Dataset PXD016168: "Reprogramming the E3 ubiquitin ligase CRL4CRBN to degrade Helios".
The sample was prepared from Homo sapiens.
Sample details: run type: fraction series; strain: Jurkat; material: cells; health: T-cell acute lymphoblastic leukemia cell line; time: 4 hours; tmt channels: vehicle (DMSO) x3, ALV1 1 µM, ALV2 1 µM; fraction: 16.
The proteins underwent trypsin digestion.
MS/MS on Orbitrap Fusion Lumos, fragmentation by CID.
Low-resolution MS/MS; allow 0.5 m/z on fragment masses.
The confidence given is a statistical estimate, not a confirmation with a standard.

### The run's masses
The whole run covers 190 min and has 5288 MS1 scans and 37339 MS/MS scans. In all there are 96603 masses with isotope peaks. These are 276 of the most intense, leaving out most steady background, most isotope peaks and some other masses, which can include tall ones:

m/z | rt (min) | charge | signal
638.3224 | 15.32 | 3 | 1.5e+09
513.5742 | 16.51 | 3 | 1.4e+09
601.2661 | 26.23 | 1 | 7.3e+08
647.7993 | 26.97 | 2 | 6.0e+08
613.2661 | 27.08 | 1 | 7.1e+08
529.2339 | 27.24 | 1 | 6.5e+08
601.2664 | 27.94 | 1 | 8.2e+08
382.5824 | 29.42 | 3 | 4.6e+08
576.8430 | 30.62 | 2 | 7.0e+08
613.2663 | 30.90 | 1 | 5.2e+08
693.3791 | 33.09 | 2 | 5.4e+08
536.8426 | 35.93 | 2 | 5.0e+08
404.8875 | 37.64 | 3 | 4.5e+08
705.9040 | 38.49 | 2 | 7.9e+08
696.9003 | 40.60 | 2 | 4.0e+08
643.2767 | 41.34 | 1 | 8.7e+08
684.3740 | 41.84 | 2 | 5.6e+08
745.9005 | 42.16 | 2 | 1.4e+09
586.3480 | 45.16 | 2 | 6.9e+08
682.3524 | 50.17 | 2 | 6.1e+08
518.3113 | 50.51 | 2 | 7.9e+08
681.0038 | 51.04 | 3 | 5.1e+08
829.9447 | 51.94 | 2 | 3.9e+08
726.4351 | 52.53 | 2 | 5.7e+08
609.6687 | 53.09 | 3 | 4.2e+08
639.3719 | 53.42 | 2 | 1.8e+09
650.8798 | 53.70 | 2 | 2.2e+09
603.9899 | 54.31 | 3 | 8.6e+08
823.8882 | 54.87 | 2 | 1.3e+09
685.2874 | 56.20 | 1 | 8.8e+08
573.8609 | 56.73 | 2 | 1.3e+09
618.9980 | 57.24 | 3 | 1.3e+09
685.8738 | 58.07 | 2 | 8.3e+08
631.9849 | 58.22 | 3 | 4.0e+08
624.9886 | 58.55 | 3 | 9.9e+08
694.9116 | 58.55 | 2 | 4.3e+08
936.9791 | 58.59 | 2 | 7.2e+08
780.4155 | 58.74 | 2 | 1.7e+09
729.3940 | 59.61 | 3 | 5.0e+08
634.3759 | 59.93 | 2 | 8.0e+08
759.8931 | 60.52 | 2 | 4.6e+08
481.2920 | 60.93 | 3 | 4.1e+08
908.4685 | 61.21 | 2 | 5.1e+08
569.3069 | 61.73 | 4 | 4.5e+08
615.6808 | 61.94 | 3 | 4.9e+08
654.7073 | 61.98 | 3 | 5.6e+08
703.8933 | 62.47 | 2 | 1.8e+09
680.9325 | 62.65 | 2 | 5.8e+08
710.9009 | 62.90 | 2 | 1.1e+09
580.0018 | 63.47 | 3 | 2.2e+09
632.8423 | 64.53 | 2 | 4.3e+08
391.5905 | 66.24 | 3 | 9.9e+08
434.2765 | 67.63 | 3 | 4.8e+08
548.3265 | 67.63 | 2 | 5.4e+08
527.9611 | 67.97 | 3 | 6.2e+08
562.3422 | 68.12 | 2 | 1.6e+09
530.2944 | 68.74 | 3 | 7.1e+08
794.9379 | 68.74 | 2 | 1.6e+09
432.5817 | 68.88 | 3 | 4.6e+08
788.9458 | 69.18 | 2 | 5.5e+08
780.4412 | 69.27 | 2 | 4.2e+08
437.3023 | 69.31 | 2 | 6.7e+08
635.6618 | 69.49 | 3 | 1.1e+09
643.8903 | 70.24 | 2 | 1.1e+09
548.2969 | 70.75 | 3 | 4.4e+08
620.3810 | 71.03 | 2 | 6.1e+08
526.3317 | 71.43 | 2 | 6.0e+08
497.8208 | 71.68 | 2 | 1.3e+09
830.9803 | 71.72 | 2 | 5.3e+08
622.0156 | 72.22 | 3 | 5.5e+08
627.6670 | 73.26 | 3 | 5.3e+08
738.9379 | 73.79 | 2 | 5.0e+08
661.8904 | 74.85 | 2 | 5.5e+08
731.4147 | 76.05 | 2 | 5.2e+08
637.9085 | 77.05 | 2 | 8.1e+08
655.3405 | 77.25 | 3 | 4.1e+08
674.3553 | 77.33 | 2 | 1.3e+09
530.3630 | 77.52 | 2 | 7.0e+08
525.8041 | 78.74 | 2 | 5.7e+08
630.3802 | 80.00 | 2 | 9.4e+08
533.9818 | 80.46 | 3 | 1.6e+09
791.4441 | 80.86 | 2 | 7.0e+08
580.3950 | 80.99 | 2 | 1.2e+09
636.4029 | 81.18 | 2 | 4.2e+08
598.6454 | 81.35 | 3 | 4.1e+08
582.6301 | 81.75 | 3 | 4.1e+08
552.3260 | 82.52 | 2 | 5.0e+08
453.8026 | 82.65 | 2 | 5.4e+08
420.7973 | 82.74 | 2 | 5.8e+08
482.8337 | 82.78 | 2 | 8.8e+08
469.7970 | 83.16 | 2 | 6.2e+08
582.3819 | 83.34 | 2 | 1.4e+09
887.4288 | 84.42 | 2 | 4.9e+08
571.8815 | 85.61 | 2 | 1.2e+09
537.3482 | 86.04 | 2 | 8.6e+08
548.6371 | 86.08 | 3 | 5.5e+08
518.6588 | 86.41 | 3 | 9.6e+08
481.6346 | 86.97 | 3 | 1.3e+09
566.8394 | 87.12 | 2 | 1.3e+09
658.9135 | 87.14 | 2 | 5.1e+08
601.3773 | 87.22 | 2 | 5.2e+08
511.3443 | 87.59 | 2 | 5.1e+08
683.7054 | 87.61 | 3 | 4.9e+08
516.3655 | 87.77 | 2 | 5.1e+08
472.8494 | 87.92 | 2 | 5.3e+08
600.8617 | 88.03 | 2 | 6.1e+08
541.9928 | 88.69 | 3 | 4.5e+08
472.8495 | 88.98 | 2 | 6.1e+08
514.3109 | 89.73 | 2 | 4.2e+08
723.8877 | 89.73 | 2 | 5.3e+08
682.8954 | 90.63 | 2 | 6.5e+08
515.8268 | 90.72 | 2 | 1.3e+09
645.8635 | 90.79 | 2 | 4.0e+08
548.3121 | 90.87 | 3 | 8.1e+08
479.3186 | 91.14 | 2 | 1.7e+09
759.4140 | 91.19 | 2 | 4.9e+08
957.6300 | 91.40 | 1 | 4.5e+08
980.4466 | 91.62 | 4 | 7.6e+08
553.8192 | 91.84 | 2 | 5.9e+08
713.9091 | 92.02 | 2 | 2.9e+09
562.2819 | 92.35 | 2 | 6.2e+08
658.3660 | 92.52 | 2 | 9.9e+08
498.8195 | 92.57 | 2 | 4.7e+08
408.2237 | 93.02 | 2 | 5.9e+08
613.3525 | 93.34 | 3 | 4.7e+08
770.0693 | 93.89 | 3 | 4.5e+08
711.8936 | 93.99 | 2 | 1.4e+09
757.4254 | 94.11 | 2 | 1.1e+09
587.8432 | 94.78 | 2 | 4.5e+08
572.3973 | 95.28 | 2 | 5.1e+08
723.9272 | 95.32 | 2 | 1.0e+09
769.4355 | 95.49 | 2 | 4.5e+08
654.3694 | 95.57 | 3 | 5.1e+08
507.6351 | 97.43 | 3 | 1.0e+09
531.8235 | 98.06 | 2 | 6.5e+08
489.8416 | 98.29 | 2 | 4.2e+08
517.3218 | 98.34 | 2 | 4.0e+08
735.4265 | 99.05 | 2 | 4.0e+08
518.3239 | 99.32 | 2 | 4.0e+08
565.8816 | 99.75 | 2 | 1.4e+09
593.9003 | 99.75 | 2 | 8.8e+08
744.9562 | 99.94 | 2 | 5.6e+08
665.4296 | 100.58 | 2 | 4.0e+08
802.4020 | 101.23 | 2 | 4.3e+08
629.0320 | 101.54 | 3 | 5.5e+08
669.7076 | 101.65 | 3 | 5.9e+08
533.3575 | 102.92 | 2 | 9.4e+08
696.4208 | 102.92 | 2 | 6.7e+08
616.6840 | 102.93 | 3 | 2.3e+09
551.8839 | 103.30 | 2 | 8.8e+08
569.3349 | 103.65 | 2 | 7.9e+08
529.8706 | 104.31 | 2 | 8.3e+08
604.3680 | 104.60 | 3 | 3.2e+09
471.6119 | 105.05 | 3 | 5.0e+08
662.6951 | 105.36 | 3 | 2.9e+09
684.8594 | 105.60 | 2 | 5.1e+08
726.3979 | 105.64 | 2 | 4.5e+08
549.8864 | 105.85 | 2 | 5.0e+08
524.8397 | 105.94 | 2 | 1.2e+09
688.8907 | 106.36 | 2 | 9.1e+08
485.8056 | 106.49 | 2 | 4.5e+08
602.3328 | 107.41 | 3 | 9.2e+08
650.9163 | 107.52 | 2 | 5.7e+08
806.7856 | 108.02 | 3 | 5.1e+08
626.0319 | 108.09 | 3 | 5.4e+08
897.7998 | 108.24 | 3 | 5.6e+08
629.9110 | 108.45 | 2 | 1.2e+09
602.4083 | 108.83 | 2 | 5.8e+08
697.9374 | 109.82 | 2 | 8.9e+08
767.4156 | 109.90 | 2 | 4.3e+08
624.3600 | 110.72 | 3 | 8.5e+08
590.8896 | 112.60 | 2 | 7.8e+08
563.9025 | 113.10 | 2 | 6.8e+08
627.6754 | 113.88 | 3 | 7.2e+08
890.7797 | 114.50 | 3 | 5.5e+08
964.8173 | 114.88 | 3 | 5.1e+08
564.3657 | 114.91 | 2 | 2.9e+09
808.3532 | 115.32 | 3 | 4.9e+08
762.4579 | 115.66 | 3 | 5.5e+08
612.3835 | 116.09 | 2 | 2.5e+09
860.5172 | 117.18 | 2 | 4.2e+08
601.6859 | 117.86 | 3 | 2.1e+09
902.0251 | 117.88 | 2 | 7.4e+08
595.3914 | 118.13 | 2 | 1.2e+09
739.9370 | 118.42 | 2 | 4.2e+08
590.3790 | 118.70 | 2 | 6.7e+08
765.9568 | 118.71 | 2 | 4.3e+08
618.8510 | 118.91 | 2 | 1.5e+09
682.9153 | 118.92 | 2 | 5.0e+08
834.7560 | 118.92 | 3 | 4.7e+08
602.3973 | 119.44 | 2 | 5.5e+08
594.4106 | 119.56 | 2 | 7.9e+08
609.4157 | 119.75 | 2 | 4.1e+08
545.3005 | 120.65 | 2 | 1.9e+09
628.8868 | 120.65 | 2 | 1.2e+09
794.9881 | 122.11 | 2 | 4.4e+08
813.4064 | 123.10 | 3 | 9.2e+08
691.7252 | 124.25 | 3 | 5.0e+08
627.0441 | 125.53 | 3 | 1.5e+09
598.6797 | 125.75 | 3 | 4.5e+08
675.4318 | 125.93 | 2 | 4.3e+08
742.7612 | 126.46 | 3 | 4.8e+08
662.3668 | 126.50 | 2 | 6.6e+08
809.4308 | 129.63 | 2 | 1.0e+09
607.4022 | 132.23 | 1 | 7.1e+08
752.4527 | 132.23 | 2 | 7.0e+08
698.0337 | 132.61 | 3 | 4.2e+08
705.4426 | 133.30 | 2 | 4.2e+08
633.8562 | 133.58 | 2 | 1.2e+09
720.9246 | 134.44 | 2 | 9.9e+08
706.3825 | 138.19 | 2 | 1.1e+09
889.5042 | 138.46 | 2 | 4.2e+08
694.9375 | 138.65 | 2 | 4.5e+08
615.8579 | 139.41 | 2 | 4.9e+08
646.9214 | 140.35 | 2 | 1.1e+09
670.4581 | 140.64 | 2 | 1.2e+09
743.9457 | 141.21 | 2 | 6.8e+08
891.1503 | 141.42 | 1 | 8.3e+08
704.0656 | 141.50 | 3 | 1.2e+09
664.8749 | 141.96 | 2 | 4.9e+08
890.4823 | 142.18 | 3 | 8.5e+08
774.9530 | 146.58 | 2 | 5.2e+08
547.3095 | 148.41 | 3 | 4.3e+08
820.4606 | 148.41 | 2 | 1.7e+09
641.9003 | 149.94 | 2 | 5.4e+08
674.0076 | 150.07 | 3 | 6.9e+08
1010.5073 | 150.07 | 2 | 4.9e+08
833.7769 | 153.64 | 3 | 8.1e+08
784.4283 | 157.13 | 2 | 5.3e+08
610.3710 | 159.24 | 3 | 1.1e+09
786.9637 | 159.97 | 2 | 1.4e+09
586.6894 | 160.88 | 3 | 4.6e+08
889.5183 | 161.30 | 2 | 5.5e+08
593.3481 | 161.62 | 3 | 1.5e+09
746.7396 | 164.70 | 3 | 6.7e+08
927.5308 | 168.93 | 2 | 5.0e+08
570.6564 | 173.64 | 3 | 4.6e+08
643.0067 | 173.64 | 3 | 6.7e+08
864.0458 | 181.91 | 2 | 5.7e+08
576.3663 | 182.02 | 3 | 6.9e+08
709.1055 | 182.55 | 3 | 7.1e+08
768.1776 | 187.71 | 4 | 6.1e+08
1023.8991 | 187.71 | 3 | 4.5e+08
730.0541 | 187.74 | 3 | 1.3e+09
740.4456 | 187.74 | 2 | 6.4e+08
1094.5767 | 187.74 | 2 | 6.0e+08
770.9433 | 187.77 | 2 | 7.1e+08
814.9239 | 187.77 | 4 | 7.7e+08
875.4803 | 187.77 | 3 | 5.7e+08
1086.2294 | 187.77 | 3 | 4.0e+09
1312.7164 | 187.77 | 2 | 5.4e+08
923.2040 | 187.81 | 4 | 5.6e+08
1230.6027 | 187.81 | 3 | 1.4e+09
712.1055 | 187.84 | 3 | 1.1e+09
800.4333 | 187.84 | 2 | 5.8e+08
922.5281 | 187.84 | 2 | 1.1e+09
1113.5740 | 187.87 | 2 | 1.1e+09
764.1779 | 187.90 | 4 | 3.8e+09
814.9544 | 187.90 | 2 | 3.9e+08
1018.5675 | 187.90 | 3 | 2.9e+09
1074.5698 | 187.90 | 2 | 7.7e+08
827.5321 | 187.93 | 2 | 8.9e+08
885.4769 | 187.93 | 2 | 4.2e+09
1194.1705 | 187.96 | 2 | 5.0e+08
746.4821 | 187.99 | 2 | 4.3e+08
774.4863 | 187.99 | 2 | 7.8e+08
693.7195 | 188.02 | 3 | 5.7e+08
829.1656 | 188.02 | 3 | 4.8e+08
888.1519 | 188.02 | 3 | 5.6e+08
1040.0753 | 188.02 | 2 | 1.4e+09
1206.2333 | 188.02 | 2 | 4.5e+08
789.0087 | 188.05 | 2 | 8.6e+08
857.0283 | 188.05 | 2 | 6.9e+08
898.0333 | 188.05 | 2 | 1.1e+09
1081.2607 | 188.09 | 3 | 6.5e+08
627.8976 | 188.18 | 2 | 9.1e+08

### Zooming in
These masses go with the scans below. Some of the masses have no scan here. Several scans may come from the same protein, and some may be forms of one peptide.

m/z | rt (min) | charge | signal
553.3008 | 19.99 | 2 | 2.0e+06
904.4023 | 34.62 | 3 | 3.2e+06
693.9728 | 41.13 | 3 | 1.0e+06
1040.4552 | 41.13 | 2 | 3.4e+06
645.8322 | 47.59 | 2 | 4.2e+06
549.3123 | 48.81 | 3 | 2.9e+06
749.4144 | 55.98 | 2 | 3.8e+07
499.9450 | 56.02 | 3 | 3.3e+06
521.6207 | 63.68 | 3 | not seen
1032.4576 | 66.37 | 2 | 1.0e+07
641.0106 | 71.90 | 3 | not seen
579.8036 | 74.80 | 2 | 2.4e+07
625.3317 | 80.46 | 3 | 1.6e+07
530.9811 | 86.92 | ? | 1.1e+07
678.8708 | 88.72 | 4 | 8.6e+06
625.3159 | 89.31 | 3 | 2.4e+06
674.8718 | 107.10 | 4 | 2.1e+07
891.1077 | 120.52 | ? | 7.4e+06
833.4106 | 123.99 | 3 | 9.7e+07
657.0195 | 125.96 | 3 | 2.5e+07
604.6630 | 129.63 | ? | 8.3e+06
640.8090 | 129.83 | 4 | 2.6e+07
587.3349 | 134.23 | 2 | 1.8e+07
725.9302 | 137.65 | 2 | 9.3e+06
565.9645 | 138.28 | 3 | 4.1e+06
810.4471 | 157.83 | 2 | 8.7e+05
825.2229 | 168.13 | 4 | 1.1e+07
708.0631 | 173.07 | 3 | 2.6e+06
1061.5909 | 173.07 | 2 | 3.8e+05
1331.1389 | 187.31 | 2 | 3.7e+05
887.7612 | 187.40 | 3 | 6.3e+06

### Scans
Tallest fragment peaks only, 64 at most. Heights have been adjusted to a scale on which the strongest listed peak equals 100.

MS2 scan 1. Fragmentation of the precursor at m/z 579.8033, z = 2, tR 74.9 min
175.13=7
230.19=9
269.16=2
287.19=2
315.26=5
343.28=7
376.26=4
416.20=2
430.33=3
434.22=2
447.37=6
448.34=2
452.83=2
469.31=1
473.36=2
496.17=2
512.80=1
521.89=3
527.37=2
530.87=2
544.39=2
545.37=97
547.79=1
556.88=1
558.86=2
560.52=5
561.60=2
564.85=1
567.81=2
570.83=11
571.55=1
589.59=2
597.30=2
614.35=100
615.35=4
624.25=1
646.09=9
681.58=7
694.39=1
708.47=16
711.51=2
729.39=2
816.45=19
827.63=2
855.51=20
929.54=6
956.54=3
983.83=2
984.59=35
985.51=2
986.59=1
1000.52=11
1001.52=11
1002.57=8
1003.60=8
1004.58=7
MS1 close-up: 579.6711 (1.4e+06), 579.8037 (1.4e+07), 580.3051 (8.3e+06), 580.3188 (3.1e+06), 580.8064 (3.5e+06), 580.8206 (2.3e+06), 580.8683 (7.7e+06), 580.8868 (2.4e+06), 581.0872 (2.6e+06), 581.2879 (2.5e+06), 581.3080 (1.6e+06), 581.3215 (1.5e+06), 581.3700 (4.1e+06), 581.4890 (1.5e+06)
Peptide candidates:
1) [+229.1629]-ISDYFER | 99%
Matched peaks: 175.13 y1; 614.35 y4; 729.39 y5; 816.45 y6; 343.28 b1; 430.33 b2; 545.37 b3; 708.47 b4; 855.51 b5; 984.59 b6; 287.19 y2-NH3; 527.37 b3-H2O; 315.26 a1; 956.54 a6; 570.83 precursor-H2O++; 615.35 y4 isotope; 985.51 b6 isotope

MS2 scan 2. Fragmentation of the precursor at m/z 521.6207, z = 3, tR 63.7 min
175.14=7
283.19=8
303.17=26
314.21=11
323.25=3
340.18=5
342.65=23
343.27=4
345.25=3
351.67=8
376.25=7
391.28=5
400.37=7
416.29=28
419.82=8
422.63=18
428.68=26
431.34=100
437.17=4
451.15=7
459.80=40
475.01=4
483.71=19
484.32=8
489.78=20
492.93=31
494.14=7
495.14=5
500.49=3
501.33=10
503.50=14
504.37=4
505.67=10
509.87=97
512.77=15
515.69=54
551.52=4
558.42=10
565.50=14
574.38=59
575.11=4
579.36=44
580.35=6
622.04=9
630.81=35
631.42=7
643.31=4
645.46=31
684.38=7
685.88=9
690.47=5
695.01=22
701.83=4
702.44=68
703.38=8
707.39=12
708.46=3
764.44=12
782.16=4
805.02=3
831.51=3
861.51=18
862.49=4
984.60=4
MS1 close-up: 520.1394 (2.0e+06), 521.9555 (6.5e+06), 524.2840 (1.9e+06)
Peptide candidates:
1) [+229.1629]-LSAGSGPGQYLQR | 99%
Matched peaks: 175.14 y1; 303.17 y2; 416.29 y3; 579.36 y4; 707.39 y5; 764.44 y6; 861.51 y7; 431.34 y7++; 459.80 y8++; 503.50 y9++; 343.27 b1; 501.33 b3; 558.42 b4; 645.46 b5; 702.44 b6; 351.67 b6++; 400.37 b7++; 428.68 b8++; 984.60 b9; 492.93 b9++; 574.38 b10++; 630.81 b11++; 695.01 b12++; 690.47 y5-NH3; 684.38 b6-H2O; 342.65 b6-H2O++; 391.28 b7-H2O++; 419.82 b8-H2O++; 483.71 b9-H2O++; 565.50 b10-H2O++; 622.04 b11-H2O++; 685.88 b12-H2O++; 515.69 precursor-H2O+++; 580.35 y4 isotope; 703.38 b6 isotope; 708.46 y5 isotope; 862.49 y7 isotope

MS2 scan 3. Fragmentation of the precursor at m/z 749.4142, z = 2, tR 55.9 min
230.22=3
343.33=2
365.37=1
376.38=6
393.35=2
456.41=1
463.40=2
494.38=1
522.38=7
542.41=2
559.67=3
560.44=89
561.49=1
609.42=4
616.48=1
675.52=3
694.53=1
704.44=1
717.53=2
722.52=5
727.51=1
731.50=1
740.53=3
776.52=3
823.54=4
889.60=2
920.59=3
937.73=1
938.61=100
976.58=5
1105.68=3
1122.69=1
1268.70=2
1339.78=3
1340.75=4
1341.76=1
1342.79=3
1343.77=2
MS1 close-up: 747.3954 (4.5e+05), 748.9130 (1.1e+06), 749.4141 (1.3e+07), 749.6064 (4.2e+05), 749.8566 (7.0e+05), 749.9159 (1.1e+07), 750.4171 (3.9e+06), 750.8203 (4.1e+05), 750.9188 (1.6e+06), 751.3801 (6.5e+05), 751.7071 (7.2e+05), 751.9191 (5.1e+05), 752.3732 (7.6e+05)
Peptide candidates:
1) [+229.1629]-YESLTDPSK[+229.1629] | 99%
Matched peaks: 376.38 y1; 463.40 y2; 560.44 y3; 675.52 y4; 776.52 y5; 976.58 y7; 1105.68 y8; 393.35 b1; 522.38 b2; 609.42 b3; 722.52 b4; 823.54 b5; 938.61 b6; 1122.69 b8; 704.44 b4-H2O; 920.59 b6-H2O; 365.37 a1; 494.38 a2; 740.53 precursor-H2O++; 561.49 y3 isotope

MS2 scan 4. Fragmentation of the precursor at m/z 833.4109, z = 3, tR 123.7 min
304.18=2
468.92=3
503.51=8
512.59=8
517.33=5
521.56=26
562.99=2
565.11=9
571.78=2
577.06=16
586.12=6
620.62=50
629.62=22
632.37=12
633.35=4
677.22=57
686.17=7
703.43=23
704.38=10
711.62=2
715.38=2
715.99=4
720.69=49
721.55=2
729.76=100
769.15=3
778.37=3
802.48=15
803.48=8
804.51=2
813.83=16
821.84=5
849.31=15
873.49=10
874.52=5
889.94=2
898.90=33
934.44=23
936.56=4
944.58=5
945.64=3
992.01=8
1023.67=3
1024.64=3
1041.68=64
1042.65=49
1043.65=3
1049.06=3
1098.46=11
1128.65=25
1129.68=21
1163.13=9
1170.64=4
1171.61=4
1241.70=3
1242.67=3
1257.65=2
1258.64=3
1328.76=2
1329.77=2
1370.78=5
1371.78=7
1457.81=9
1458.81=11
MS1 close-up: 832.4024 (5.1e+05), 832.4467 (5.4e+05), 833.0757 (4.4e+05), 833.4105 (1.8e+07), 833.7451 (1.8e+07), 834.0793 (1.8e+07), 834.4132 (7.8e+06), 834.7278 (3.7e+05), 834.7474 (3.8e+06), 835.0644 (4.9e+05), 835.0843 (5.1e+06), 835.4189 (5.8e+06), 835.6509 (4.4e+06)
Peptide candidates:
1) [+229.1629]-HNYYESFSLSPAAVADNVER | 99%
Matched peaks: 304.18 y2; 517.33 y4; 632.37 y5; 703.43 y6; 802.48 y7; 873.49 y8; 944.58 y9; 1041.68 y10; 521.56 y10++; 1128.65 y11; 565.11 y11++; 1241.70 y12; 1328.76 y13; 936.56 b5; 468.92 b5++; 1170.64 b7; 1257.65 b8; 629.62 b8++; 1370.78 b9; 1457.81 b10; 729.76 b10++; 813.83 b12++; 849.31 b13++; 898.90 b14++; 934.44 b15++; 1098.46 b18++; 1458.81 y14-NH3; 503.51 b6-H2O++; 577.06 b7-H2O++; 720.69 b10-H2O++; 633.35 y5 isotope; 704.38 y6 isotope; 803.48 y7 isotope; 874.52 y8 isotope; 945.64 y9 isotope; 1042.65 y10 isotope; 1129.68 y11 isotope; 1329.77 y13 isotope

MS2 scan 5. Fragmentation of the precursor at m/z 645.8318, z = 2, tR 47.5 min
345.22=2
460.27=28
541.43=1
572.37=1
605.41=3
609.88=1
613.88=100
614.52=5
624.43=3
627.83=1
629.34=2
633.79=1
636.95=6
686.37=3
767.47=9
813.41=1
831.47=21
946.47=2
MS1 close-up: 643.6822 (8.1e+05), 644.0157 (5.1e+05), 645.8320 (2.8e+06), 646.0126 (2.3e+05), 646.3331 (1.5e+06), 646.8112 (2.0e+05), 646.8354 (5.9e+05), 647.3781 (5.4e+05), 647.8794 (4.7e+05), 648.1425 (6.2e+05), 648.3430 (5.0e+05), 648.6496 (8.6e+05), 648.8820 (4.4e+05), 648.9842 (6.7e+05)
Peptide candidates:
1) [+229.1629]-DDPELM[+15.9949]LGR | 99%
Matched peaks: 605.41 y5; 831.47 y7; 460.27 b2; 686.37 b4; 813.41 y7-H2O; 636.95 precursor-H2O++

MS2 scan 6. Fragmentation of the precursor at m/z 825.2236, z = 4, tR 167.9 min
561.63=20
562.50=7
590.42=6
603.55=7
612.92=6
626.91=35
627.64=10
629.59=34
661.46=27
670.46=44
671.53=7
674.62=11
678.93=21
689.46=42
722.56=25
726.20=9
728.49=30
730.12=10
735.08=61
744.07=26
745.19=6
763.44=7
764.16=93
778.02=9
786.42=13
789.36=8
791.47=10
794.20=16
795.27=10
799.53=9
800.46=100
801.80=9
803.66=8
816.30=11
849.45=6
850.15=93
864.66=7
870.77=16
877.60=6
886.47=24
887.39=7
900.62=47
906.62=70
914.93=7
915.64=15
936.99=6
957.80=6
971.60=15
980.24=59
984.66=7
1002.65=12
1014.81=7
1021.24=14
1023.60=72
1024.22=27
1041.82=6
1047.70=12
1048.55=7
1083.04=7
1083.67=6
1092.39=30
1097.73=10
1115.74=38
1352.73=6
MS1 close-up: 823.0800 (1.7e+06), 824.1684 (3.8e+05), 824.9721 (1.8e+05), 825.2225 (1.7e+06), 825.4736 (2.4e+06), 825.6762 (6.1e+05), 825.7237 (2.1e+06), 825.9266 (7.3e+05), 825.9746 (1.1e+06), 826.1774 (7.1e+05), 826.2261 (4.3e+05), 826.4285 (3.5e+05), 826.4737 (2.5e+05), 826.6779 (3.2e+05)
Peptide candidates:
1) [+229.1629]-TGTTVPESIHSFIGDGLVK[+229.1629]PEALNK[+229.1629] | 99%
Matched peaks: 603.55 y3; 674.62 y4; 803.66 y5; 900.62 y6; 629.59 y7++; 678.93 y8++; 764.16 y10++; 850.15 y12++; 906.62 y13++; 980.24 y14++; 1023.60 y15++; 1092.39 y16++; 870.77 y20+++; 590.42 b4; 689.46 b5; 786.42 b6; 915.64 b7; 1002.65 b8; 1115.74 b9; 626.91 b10++; 670.46 b11++; 744.07 b12++; 886.47 b15++; 914.93 b16++; 1021.24 b18++; 1014.81 y15-H2O++; 984.66 b8-H2O; 1097.73 b9-H2O; 735.08 b12-H2O++; 791.47 b13-H2O++; 877.60 b15-H2O++; 661.46 a5 or b11-H2O++; 800.46 b13++ or b19+++

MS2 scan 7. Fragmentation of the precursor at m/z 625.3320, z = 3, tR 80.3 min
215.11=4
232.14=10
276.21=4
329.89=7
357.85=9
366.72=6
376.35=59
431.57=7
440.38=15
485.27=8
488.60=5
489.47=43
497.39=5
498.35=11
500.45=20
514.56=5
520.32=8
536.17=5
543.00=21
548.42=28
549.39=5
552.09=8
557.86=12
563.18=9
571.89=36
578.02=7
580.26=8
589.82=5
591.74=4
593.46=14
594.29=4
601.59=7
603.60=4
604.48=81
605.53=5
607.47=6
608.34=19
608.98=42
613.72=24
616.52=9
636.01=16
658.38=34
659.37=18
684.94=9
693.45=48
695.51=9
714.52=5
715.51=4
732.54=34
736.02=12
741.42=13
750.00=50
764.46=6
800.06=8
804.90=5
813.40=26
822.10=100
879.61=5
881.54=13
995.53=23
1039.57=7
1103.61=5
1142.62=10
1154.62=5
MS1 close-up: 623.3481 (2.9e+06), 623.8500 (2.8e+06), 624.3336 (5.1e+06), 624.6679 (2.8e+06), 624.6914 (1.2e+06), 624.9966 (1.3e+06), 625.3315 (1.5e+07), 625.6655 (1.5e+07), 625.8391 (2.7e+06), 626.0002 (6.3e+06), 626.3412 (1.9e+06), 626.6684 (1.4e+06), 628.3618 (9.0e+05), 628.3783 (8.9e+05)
Peptide candidates:
1) AC[+57.0215]PRPEGLNFQDLK[+229.1629] | 99%
Matched peaks: 376.35 y1; 489.47 y2; 604.48 y3; 732.54 y4; 366.72 y4++; 879.61 y5; 440.38 y5++; 497.39 y6++; 695.51 y10++; 822.10 y12++; 548.42 y12+++; 232.14 b2; 485.27 b4; 881.54 b8; 995.53 b9; 498.35 b9++; 1142.62 b10; 571.89 b10++; 636.01 b11++; 693.45 b12++; 750.00 b13++; 714.52 y4-H2O; 764.46 y11-H2O++; 605.53 y3 isotope

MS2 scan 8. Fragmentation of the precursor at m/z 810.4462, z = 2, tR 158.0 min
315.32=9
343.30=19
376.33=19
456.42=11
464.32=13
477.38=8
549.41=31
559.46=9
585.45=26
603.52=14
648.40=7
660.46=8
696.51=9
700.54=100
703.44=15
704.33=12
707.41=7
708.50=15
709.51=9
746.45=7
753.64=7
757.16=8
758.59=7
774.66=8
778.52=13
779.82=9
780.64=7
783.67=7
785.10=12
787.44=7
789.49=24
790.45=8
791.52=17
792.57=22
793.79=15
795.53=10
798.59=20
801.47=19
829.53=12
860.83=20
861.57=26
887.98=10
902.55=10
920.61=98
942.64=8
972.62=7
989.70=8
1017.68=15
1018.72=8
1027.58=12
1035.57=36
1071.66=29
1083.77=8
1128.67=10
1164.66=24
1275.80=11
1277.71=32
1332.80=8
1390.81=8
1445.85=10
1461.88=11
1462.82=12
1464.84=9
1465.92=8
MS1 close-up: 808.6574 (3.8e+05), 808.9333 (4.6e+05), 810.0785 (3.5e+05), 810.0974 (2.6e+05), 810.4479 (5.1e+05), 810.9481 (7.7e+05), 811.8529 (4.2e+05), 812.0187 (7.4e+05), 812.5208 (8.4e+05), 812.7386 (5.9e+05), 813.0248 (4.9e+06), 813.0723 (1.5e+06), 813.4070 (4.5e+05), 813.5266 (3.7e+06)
Peptide candidates: no reliable match

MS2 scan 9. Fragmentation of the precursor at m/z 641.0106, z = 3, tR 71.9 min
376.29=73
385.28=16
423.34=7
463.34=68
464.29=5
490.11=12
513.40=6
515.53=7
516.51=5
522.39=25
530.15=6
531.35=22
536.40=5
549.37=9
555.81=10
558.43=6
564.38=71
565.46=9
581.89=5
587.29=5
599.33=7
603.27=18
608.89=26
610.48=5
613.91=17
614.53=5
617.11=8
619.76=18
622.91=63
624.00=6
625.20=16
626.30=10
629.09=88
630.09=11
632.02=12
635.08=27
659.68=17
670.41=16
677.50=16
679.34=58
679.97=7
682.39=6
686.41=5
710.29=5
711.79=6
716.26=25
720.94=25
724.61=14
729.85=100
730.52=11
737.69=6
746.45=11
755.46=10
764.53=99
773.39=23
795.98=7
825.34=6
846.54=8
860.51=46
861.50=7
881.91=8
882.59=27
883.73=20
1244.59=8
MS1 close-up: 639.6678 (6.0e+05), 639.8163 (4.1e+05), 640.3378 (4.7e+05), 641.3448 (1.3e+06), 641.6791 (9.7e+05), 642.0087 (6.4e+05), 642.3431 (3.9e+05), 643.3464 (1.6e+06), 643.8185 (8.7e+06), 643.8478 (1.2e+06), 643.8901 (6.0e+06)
Peptide candidates:
1) [+229.1629]-EEDLGSPTGELTSK[+229.1629] | 99%
Matched peaks: 376.29 y1; 463.34 y2; 564.38 y3; 677.50 y4; 531.35 y8++; 603.27 b3; 716.26 b4; 860.51 b6; 558.43 b9++; 1244.59 b10; 622.91 b10++; 679.34 b11++; 729.85 b12++; 846.54 y6-NH3; 522.39 y8-H2O++; 755.46 b5-H2O; 549.37 b9-H2O++; 613.91 b10-H2O++; 670.41 b11-H2O++; 720.94 b12-H2O++; 764.53 b13-H2O++; 773.39 b5 or b13++; 635.08 precursor-H2O+++; 464.29 y2 isotope; 565.46 y3 isotope; 861.50 b6 isotope

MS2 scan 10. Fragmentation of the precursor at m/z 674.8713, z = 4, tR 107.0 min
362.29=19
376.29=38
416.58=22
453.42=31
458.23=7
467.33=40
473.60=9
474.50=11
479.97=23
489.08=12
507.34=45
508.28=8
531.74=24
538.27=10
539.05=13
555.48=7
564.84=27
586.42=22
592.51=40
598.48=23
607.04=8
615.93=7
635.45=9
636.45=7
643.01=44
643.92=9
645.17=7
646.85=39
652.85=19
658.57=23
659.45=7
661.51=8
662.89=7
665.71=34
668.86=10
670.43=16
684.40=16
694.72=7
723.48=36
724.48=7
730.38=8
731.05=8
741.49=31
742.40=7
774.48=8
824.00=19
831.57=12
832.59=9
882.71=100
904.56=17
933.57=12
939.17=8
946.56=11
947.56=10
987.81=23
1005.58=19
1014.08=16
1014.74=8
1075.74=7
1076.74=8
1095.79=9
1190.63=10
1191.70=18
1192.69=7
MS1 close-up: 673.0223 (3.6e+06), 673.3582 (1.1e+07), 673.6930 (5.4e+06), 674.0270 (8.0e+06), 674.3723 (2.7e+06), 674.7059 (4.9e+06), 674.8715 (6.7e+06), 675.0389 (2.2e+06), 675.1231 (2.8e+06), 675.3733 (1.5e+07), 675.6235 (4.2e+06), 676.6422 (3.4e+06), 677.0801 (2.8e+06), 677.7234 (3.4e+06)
Peptide candidates:
1) [+229.1629]-QLDHPLPTVHPQVTYAYMK[+229.1629] | 99%
Matched peaks: 376.29 y1; 507.34 y2; 670.43 y3; 741.49 y4; 904.56 y5; 1005.58 y6; 665.71 y9++; 882.71 y13++; 939.17 y14++; 987.81 y15++; 586.42 b3; 723.48 b4; 362.29 b4++; 933.57 b6; 467.33 b6++; 615.93 b9++; 684.40 b10++; 1014.08 b16++; 1095.79 b17++; 607.04 b9-H2O++; 508.28 y2 isotope; 742.40 y4 isotope

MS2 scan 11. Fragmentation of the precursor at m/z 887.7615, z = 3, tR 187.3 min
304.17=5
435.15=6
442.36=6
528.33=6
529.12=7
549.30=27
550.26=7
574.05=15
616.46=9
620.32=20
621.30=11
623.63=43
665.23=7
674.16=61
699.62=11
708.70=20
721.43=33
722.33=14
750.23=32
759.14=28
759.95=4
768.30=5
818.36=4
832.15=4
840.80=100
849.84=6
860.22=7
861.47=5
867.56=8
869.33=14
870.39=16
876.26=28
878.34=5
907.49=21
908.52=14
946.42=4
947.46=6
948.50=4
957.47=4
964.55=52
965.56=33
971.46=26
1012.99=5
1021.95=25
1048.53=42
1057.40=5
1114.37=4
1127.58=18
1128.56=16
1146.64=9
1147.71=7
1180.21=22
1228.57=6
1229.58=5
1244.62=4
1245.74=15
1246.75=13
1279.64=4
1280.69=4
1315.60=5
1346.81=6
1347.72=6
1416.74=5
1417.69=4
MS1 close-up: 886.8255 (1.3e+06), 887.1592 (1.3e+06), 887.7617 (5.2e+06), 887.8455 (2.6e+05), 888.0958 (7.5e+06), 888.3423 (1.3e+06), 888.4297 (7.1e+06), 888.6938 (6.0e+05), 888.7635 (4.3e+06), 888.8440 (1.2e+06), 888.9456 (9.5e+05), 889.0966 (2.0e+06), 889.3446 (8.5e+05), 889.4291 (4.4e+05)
Peptide candidates:
1) [+229.1629]-LVSSPC[+57.0215]C[+57.0215]IVTSTYGWTANMER | 99%
Matched peaks: 304.17 y2; 435.15 y3; 549.30 y4; 620.32 y5; 721.43 y6; 907.49 y7; 964.55 y8; 1127.58 y9; 1228.57 y10; 1315.60 y11; 1416.74 y12; 442.36 b2; 616.46 b4; 1146.64 b8; 574.05 b8++; 1245.74 b9; 623.63 b9++; 1346.81 b10; 674.16 b10++; 971.46 b15++; 1021.95 b16++; 946.42 y8-H2O; 947.46 y8-NH3; 759.14 b12-H2O++; 840.80 b13-H2O++; 708.70 b11-H2O++ or y12++; 550.26 y4 isotope; 722.33 y6 isotope; 908.52 y7 isotope; 948.50 y8-NH3 isotope; 965.56 y8 isotope; 1128.56 y9 isotope; 1147.71 b8 isotope; 1229.58 y10 isotope; 1246.75 b9 isotope; 1347.72 b10 isotope; 1417.69 y12 isotope

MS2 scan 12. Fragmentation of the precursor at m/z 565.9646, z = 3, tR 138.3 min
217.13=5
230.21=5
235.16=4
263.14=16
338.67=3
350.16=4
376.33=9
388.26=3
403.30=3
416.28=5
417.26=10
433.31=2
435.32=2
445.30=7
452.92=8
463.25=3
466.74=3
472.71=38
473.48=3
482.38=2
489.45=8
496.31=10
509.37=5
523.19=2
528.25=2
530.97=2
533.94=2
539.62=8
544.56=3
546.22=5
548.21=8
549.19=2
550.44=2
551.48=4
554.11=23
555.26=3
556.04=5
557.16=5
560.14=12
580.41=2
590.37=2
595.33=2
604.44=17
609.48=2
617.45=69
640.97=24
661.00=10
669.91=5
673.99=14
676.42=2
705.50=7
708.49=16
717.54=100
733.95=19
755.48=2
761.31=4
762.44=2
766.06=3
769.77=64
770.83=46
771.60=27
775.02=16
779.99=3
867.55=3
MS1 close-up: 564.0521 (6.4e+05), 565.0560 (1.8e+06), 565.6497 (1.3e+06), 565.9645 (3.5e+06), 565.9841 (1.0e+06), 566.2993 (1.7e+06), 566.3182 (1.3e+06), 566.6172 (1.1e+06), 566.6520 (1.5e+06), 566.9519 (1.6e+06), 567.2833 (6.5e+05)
Peptide candidates:
1) FDSLTDLVEHYK[+229.1629] | 99%
Matched peaks: 376.33 y1; 676.42 y3; 509.37 y6++; 617.45 y8++; 673.99 y9++; 717.54 y10++; 775.02 y11++; 263.14 b2; 350.16 b3; 463.25 b4; 661.00 b11++; 708.49 y10-H2O++; 445.30 b4-H2O; 235.16 a2; 560.14 precursor-H2O+++

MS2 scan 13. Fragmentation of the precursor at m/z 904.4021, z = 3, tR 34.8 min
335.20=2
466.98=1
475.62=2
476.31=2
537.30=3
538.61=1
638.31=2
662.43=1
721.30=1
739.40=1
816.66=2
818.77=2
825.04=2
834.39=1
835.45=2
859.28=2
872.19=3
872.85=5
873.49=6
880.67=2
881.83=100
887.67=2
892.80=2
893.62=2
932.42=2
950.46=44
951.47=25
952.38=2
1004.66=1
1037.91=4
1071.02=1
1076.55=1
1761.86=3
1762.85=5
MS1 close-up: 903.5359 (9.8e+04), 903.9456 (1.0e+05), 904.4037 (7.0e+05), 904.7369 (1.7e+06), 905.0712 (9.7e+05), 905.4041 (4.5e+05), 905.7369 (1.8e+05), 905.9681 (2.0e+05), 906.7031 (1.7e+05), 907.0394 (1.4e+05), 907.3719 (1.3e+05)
Peptide candidates:
1) [+229.1629]-GNNFTANQNNDDNIPNTTSDC[+57.0215]R | 90%
Matched peaks: 335.20 y2; 537.30 y4; 638.31 y5; 739.40 y6; 950.46 y8; 475.62 y8++; 818.77 y14++; 662.43 b4; 1076.55 b8; 1761.86 b14; 881.83 b14++; 1037.91 b17++; 873.49 y15-H2O++; 951.47 y8 isotope

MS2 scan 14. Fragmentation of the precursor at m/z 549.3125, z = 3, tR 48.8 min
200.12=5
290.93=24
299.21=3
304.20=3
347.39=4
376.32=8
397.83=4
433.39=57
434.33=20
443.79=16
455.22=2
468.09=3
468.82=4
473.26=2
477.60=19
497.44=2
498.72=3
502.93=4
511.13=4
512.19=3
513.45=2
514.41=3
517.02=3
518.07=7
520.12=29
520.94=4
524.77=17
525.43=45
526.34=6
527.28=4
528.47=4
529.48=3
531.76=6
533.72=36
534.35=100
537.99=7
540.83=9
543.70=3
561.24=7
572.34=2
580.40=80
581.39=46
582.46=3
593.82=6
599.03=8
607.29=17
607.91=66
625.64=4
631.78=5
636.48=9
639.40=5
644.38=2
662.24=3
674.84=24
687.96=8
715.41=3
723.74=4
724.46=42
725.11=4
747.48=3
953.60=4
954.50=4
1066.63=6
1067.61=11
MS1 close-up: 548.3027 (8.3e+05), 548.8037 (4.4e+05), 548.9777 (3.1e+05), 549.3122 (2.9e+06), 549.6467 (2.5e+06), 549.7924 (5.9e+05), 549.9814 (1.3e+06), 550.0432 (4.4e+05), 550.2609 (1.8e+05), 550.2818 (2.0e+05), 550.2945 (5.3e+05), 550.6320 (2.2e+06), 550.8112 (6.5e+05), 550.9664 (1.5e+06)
Peptide candidates:
1) AQVARPGGDTIFGK[+229.1629] | 99%
Matched peaks: 376.32 y1; 433.39 y2; 580.40 y3; 290.93 y3++; 674.84 y11++; 200.12 b2; 299.21 b3; 953.60 b10; 477.60 b10++; 1066.63 b11; 533.72 b11++; 607.29 b12++; 524.77 b11-H2O++; 434.33 y2 isotope

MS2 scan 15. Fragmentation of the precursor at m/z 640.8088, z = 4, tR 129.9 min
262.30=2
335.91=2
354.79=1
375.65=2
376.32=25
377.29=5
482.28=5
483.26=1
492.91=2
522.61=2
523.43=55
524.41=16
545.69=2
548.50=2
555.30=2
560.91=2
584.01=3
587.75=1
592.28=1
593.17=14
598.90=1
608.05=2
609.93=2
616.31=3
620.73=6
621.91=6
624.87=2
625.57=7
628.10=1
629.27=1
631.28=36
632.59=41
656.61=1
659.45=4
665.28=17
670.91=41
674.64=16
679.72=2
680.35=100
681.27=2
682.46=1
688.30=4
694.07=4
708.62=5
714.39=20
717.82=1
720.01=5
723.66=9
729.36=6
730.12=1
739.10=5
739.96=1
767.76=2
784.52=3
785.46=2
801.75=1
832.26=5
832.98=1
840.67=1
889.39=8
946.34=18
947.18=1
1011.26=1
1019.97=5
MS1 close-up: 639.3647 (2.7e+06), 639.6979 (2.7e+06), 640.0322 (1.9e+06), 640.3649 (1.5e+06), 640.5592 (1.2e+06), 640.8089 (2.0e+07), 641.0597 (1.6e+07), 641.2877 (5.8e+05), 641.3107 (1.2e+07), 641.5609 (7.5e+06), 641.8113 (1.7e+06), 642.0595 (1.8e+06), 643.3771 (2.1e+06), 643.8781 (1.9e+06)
Peptide candidates:
1) [+229.1629]-DHPESYHSFM[+15.9949]WNNFFK[+229.1629] | 99%
Matched peaks: 376.32 y1; 523.43 y2; 784.52 y4; 482.28 b2; 665.28 b9++; 739.10 b10++; 832.26 b11++; 593.17 b12+++; 946.34 b13++; 631.28 b13+++; 680.35 b14+++; 377.29 y1 isotope; 483.26 b2 isotope; 524.41 y2 isotope; 785.46 y4 isotope

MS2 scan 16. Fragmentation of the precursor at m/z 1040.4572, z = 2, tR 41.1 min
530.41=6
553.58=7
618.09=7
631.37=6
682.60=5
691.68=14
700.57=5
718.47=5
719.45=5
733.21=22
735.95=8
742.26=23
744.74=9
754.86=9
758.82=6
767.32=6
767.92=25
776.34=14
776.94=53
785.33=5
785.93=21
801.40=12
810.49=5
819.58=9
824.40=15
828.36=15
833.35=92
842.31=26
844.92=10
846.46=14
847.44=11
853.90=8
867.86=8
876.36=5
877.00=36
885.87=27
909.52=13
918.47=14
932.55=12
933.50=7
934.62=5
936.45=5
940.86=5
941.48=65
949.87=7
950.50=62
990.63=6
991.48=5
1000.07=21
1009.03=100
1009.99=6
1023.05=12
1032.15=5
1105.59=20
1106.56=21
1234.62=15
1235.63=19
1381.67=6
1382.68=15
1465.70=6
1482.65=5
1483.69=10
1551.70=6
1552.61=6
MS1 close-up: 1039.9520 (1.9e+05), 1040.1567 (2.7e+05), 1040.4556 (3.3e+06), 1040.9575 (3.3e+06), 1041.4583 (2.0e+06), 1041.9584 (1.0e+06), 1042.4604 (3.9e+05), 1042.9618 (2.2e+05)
Peptide candidates:
1) [+229.1629]-YHTSQSGDEM[+15.9949]TSLSEY | 99%
Matched peaks: 530.41 b2; 631.37 b3; 718.47 b4; 933.50 b6; 990.63 b7; 1105.59 b8; 1381.67 b10; 1482.65 b11; 700.57 b4-H2O; 1465.70 b11-NH3; 1551.70 b12-H2O; 828.36 y7-H2O or b5-H2O; 846.46 y7 or b5; 1234.62 b9 or y11

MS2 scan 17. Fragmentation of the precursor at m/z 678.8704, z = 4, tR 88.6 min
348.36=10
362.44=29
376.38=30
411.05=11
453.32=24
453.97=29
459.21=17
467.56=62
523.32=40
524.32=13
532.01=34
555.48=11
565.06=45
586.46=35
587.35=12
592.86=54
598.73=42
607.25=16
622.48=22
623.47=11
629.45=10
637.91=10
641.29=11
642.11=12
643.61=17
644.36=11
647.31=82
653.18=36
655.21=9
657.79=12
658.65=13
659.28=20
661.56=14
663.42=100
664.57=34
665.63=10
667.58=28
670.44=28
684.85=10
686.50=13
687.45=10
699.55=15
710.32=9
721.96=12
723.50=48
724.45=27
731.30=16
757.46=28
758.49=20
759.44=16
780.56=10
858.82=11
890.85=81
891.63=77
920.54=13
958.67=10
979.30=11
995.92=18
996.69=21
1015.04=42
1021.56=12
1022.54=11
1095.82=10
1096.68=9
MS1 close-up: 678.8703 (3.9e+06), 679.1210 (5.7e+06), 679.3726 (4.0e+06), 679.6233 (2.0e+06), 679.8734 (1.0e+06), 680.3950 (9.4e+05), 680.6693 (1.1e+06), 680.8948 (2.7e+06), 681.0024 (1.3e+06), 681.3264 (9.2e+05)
Against scan 10, the neutral mass is about 16.00 Da heavier. Recurring here: that scan's b3, b4, b4++, b6++, b17++ and y1. Moved by the same mass: that scan's y2 to 523.32, y3 to 686.50, y4 to 757.46, y5 to 920.54, y6 to 1021.56.
Peptide candidates:
1) [+229.1629]-QLDHPLPTVHPQVTYAYM[+15.9949]K[+229.1629] | 99%
Matched peaks: 376.38 y1; 523.32 y2; 686.50 y3; 757.46 y4; 920.54 y5; 1021.56 y6; 890.85 y13++; 995.92 y15++; 586.46 b3; 723.50 b4; 362.44 b4++; 411.05 b5++; 467.56 b6++; 532.01 b12+++; 565.06 b13+++; 598.73 b14+++; 1095.82 b17++; 524.32 y2 isotope; 587.35 b3 isotope; 724.45 b4 isotope

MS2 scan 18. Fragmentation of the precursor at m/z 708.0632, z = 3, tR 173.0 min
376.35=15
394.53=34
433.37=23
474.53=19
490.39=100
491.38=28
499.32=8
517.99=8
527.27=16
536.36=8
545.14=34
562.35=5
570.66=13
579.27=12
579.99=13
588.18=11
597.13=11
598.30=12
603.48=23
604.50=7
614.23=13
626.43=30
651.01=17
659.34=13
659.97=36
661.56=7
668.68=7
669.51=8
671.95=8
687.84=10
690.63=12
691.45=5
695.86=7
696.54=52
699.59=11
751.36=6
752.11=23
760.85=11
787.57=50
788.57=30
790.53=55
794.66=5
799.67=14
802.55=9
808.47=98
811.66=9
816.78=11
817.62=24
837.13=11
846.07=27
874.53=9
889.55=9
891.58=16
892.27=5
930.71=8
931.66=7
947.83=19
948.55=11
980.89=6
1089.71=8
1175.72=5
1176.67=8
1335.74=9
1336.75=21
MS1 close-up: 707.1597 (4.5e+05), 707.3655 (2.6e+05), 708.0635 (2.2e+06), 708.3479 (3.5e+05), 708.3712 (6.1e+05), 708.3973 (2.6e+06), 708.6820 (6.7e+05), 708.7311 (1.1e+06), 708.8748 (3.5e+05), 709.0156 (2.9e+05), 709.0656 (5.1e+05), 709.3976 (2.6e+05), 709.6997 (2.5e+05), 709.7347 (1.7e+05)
Peptide candidates:
1) [+229.1629]-IVNIFNGTSC[+57.0215]PSLGGK[+229.1629] | 99%
Matched peaks: 376.35 y1; 433.37 y2; 490.39 y3; 603.48 y4; 690.63 y5; 787.57 y6; 394.53 y6++; 474.53 y7++; 517.99 y8++; 597.13 y10++; 669.51 b4; 930.71 b6; 545.14 b8++; 1175.72 b9; 1335.74 b10; 668.68 b10++; 751.36 b12-H2O++; 491.38 y3 isotope; 604.50 y4 isotope; 691.45 y5 isotope; 788.57 y6 isotope

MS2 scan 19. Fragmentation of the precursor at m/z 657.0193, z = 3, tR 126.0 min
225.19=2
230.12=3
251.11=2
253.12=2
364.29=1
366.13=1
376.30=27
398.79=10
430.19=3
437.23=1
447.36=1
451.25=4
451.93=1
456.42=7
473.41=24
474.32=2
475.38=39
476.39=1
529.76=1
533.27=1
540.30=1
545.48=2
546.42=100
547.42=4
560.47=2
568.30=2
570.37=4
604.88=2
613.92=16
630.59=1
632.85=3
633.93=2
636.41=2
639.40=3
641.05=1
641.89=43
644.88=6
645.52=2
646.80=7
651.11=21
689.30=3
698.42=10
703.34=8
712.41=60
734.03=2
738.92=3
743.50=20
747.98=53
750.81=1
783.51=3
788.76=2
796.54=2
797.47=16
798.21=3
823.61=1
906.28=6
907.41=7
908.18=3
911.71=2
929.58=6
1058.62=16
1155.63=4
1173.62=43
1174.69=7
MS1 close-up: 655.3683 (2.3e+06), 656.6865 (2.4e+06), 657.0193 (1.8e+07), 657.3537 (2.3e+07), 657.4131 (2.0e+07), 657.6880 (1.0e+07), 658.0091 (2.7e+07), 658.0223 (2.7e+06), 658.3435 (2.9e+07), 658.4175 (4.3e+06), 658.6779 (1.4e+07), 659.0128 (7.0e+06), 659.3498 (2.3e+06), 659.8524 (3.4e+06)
Peptide candidates:
1) [+229.1629]-SLTN[-17.0265]DWEDHLAVK[+229.1629] | 65%
2) another sequence or form | 35%
Matched peaks: 376.30 y1; 475.38 y2; 546.42 y3; 398.79 y5++; 911.71 y6; 613.92 y8++; 743.50 b5; 929.58 b6; 1058.62 b7; 1173.62 b8; 712.41 b10++; 747.98 b11++; 797.47 b12++; 604.88 y8-H2O++; 1155.63 b8-H2O; 738.92 b11-H2O++; 651.11 precursor-H2O+++; 476.39 y2 isotope; 547.42 y3 isotope; 1174.69 b8 isotope

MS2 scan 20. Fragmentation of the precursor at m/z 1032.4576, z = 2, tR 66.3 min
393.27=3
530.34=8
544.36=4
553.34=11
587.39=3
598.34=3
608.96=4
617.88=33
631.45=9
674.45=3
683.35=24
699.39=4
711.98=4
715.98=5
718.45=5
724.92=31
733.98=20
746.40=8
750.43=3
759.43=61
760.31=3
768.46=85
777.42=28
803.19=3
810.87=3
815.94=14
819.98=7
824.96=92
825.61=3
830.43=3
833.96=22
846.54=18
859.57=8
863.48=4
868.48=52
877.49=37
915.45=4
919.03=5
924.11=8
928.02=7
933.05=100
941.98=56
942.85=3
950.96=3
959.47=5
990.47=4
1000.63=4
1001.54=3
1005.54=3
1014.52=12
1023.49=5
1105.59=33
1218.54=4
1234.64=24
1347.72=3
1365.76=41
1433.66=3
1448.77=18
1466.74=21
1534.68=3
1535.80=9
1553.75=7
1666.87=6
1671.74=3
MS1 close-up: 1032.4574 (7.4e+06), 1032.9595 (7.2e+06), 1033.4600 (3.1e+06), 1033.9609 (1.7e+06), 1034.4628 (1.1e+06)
Relative to scan 16, this peptide measures about 16.00 Da lighter. The peaks in common include that scan's b2, b3, b4, b7 and b8. Moved by the same mass: that scan's b10 to 1365.76, b11 to 1466.74.
Peptide candidates:
1) [+229.1629]-YHTSQSGDEMTSLSEY | 99%
Matched peaks: 598.34 y5; 699.39 y6; 830.43 y7; 959.47 y8; 1218.54 y11; 1433.66 y13; 1534.68 y14; 1671.74 y15; 393.27 b1; 530.34 b2; 631.45 b3; 718.45 b4; 846.54 b5; 990.47 b7; 1105.59 b8; 553.34 b8++; 1234.64 b9; 617.88 b9++; 1365.76 b10; 683.35 b10++; 1466.74 b11; 733.98 b11++; 1553.75 b12; 777.42 b12++; 1666.87 b13; 833.96 b13++; 877.49 b14++; 941.98 b15++; 915.45 b6-H2O; 1347.72 b10-H2O; 1448.77 b11-H2O; 1535.80 b12-H2O

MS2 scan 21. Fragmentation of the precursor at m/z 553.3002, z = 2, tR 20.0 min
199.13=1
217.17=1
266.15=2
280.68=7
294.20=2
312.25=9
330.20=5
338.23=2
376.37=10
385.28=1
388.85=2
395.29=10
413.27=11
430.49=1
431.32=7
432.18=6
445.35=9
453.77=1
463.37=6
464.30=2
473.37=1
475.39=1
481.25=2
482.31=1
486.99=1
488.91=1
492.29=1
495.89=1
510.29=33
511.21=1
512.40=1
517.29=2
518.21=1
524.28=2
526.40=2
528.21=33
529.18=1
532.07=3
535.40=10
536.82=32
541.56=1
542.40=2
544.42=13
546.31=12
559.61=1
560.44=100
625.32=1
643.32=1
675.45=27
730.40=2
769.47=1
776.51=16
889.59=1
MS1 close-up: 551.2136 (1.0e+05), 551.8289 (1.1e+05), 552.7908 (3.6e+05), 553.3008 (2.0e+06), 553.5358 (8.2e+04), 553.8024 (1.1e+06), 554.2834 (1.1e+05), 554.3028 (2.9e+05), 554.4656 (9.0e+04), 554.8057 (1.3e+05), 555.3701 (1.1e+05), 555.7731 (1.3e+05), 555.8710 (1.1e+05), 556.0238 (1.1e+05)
Against scan 3, this peptide measures about 392.23 Da lighter. Recurring here: scan 3's y1, y2, y3, y4 and y5. Moved by the same mass: that scan's b4 to 330.20 (b3 here), b5 to 431.32 (b4 here), b6 to 546.31 (b5 here), b8 to 730.40 (b7 here).
Peptide candidates:
1) ESLTDPSK[+229.1629] | 99%
Matched peaks: 376.37 y1; 463.37 y2; 560.44 y3; 675.45 y4; 776.51 y5; 388.85 y5++; 330.20 b3; 431.32 b4; 546.31 b5; 730.40 b7; 542.40 y3-H2O; 312.25 b3-H2O; 413.27 b4-H2O; 528.21 b5-H2O; 445.35 y2-H2O or y6++; 544.42 precursor-H2O++; 464.30 y2 isotope; 529.18 b5-H2O isotope

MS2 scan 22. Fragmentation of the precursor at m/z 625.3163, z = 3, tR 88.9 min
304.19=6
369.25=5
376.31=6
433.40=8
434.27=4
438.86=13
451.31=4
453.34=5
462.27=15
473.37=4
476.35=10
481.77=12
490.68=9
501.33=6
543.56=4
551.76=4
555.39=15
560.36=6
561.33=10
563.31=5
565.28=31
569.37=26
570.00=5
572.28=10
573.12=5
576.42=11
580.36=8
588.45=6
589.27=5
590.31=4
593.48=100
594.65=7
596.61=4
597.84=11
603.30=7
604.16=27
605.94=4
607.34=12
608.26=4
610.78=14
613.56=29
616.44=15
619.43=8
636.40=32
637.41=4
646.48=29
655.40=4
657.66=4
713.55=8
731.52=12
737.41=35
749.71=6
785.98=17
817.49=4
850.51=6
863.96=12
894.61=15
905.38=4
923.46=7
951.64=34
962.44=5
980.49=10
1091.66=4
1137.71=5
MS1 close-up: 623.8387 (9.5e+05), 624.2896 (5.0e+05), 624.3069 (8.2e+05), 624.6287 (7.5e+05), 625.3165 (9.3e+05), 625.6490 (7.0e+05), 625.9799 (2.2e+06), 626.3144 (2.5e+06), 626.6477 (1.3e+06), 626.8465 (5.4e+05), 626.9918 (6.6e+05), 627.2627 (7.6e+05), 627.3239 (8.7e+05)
Peptide candidates:
1) [+229.1629]-IVTSTYGWTANM[+15.9949]ER | 99%
Matched peaks: 304.19 y2; 451.31 y3; 565.28 y4; 636.40 y5; 737.41 y6; 369.25 y6++; 923.46 y7; 462.27 y7++; 980.49 y8; 490.68 y8++; 572.28 y9++; 543.56 b3; 731.52 b5; 894.61 b6; 951.64 b7; 476.35 b7++; 1137.71 b8; 569.37 b8++; 655.40 b10++; 785.98 b12++; 850.51 b13++; 962.44 y8-H2O; 481.77 y8-H2O++; 713.55 b5-H2O; 560.36 b8-H2O++; 646.48 b10-H2O++; 637.41 y5 isotope

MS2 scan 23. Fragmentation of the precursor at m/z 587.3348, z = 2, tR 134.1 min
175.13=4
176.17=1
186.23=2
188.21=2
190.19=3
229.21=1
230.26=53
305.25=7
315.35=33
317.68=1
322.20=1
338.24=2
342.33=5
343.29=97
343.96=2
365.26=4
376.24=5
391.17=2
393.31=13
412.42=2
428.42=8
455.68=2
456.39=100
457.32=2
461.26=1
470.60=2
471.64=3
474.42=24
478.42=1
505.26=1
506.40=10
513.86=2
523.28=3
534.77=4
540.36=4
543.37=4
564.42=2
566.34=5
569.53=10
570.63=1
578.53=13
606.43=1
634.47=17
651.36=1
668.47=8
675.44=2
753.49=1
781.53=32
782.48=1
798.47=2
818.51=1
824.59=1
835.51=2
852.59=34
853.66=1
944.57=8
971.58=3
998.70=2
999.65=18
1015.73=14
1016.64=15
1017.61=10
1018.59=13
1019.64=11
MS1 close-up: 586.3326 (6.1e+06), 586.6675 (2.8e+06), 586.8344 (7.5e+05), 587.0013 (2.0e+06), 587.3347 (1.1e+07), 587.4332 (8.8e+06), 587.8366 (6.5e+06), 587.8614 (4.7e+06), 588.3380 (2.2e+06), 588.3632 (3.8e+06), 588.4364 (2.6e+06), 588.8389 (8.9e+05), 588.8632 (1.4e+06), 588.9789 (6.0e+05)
Peptide candidates:
1) [+229.1629]-YLQFAFR | 99%
Matched peaks: 175.13 y1; 540.36 y4; 668.47 y5; 781.53 y6; 506.40 b2; 634.47 b3; 852.59 b5; 999.65 b6; 305.25 y2-NH3; 376.24 y3-NH3; 523.28 y4-NH3; 365.26 a1; 971.58 a6; 393.31 y3 or b1; 578.53 precursor-H2O++; 782.48 y6 isotope; 853.66 b5 isotope

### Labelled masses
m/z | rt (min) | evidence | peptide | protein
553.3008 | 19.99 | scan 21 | ESLTDPSK[+229.1629] | HSP90AB1 (or a close relative)
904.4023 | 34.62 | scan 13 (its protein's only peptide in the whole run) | [+229.1629]-GNNFTANQNNDDNIPNTTSDC[+57.0215]R | ZBTB5 (rests on one peptide)
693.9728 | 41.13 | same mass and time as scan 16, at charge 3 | [+229.1629]-YHTSQSGDEM[+15.9949]TSLSEY | HSP90AB1
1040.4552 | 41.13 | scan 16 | [+229.1629]-YHTSQSGDEM[+15.9949]TSLSEY | HSP90AB1
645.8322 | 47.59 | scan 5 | [+229.1629]-DDPELM[+15.9949]LGR | MTOR
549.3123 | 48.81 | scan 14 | AQVARPGGDTIFGK[+229.1629] | HINT1
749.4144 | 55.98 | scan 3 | [+229.1629]-YESLTDPSK[+229.1629] | HSP90AB1 (or a close relative)
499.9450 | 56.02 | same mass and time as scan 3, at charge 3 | [+229.1629]-YESLTDPSK[+229.1629] | HSP90AB1 (or a close relative)
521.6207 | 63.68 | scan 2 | [+229.1629]-LSAGSGPGQYLQR | CPT2
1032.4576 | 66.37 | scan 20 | [+229.1629]-YHTSQSGDEMTSLSEY | HSP90AB1
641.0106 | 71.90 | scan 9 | [+229.1629]-EEDLGSPTGELTSK[+229.1629] | SMG8
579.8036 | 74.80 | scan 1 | [+229.1629]-ISDYFER | a variant or close relative of TLK2
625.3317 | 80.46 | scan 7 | AC[+57.0215]PRPEGLNFQDLK[+229.1629] | RPA2
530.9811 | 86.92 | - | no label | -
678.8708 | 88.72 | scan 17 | [+229.1629]-QLDHPLPTVHPQVTYAYM[+15.9949]K[+229.1629] | MTOR
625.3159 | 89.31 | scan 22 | [+229.1629]-IVTSTYGWTANM[+15.9949]ER | HSP90AB1 (or a close relative)
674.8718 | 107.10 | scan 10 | [+229.1629]-QLDHPLPTVHPQVTYAYMK[+229.1629] | MTOR
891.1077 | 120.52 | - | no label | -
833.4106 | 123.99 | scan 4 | [+229.1629]-HNYYESFSLSPAAVADNVER | JMJD6
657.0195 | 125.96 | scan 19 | [+229.1629]-SLTN[-17.0265]DWEDHLAVK[+229.1629] (uncertain) | HSP90AB1 (or a close relative), if the peptide is right
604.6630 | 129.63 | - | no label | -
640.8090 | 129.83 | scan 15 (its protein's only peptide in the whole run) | [+229.1629]-DHPESYHSFM[+15.9949]WNNFFK[+229.1629] | GNPDA1 (rests on one peptide)
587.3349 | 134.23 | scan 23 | [+229.1629]-YLQFAFR | TBC1D22A (or a close relative)
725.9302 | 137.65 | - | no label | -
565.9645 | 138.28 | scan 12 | FDSLTDLVEHYK[+229.1629] | PTPN11
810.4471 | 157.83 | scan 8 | no label | -
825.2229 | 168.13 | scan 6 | [+229.1629]-TGTTVPESIHSFIGDGLVK[+229.1629]PEALNK[+229.1629] | MTOR
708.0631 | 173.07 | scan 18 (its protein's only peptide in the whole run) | [+229.1629]-IVNIFNGTSC[+57.0215]PSLGGK[+229.1629] | CASP9 (rests on one peptide)
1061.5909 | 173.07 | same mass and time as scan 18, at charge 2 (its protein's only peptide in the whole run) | [+229.1629]-IVNIFNGTSC[+57.0215]PSLGGK[+229.1629] | CASP9 (rests on one peptide)
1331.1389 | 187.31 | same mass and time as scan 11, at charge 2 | [+229.1629]-LVSSPC[+57.0215]C[+57.0215]IVTSTYGWTANMER | HSP90AB1
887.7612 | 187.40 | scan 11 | [+229.1629]-LVSSPC[+57.0215]C[+57.0215]IVTSTYGWTANMER | HSP90AB1

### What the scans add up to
- Scans 3, 11, 16, 20, 21 and 22: 5 peptides of Heat shock protein HSP 90-beta (HSP90AB1, P08238). These scans cover residues 56-64, 457-472 and 584-604 of its 724 residues. 3 of the peptides could also come from a close relative. Scan 19 may belong here too.
- Scans 5, 6, 10 and 17: 3 peptides of Serine/threonine-protein kinase mTOR (MTOR, P42345). These scans cover residues 1472-1480, 1684-1702 and 2471-2495 of its 2549 residues.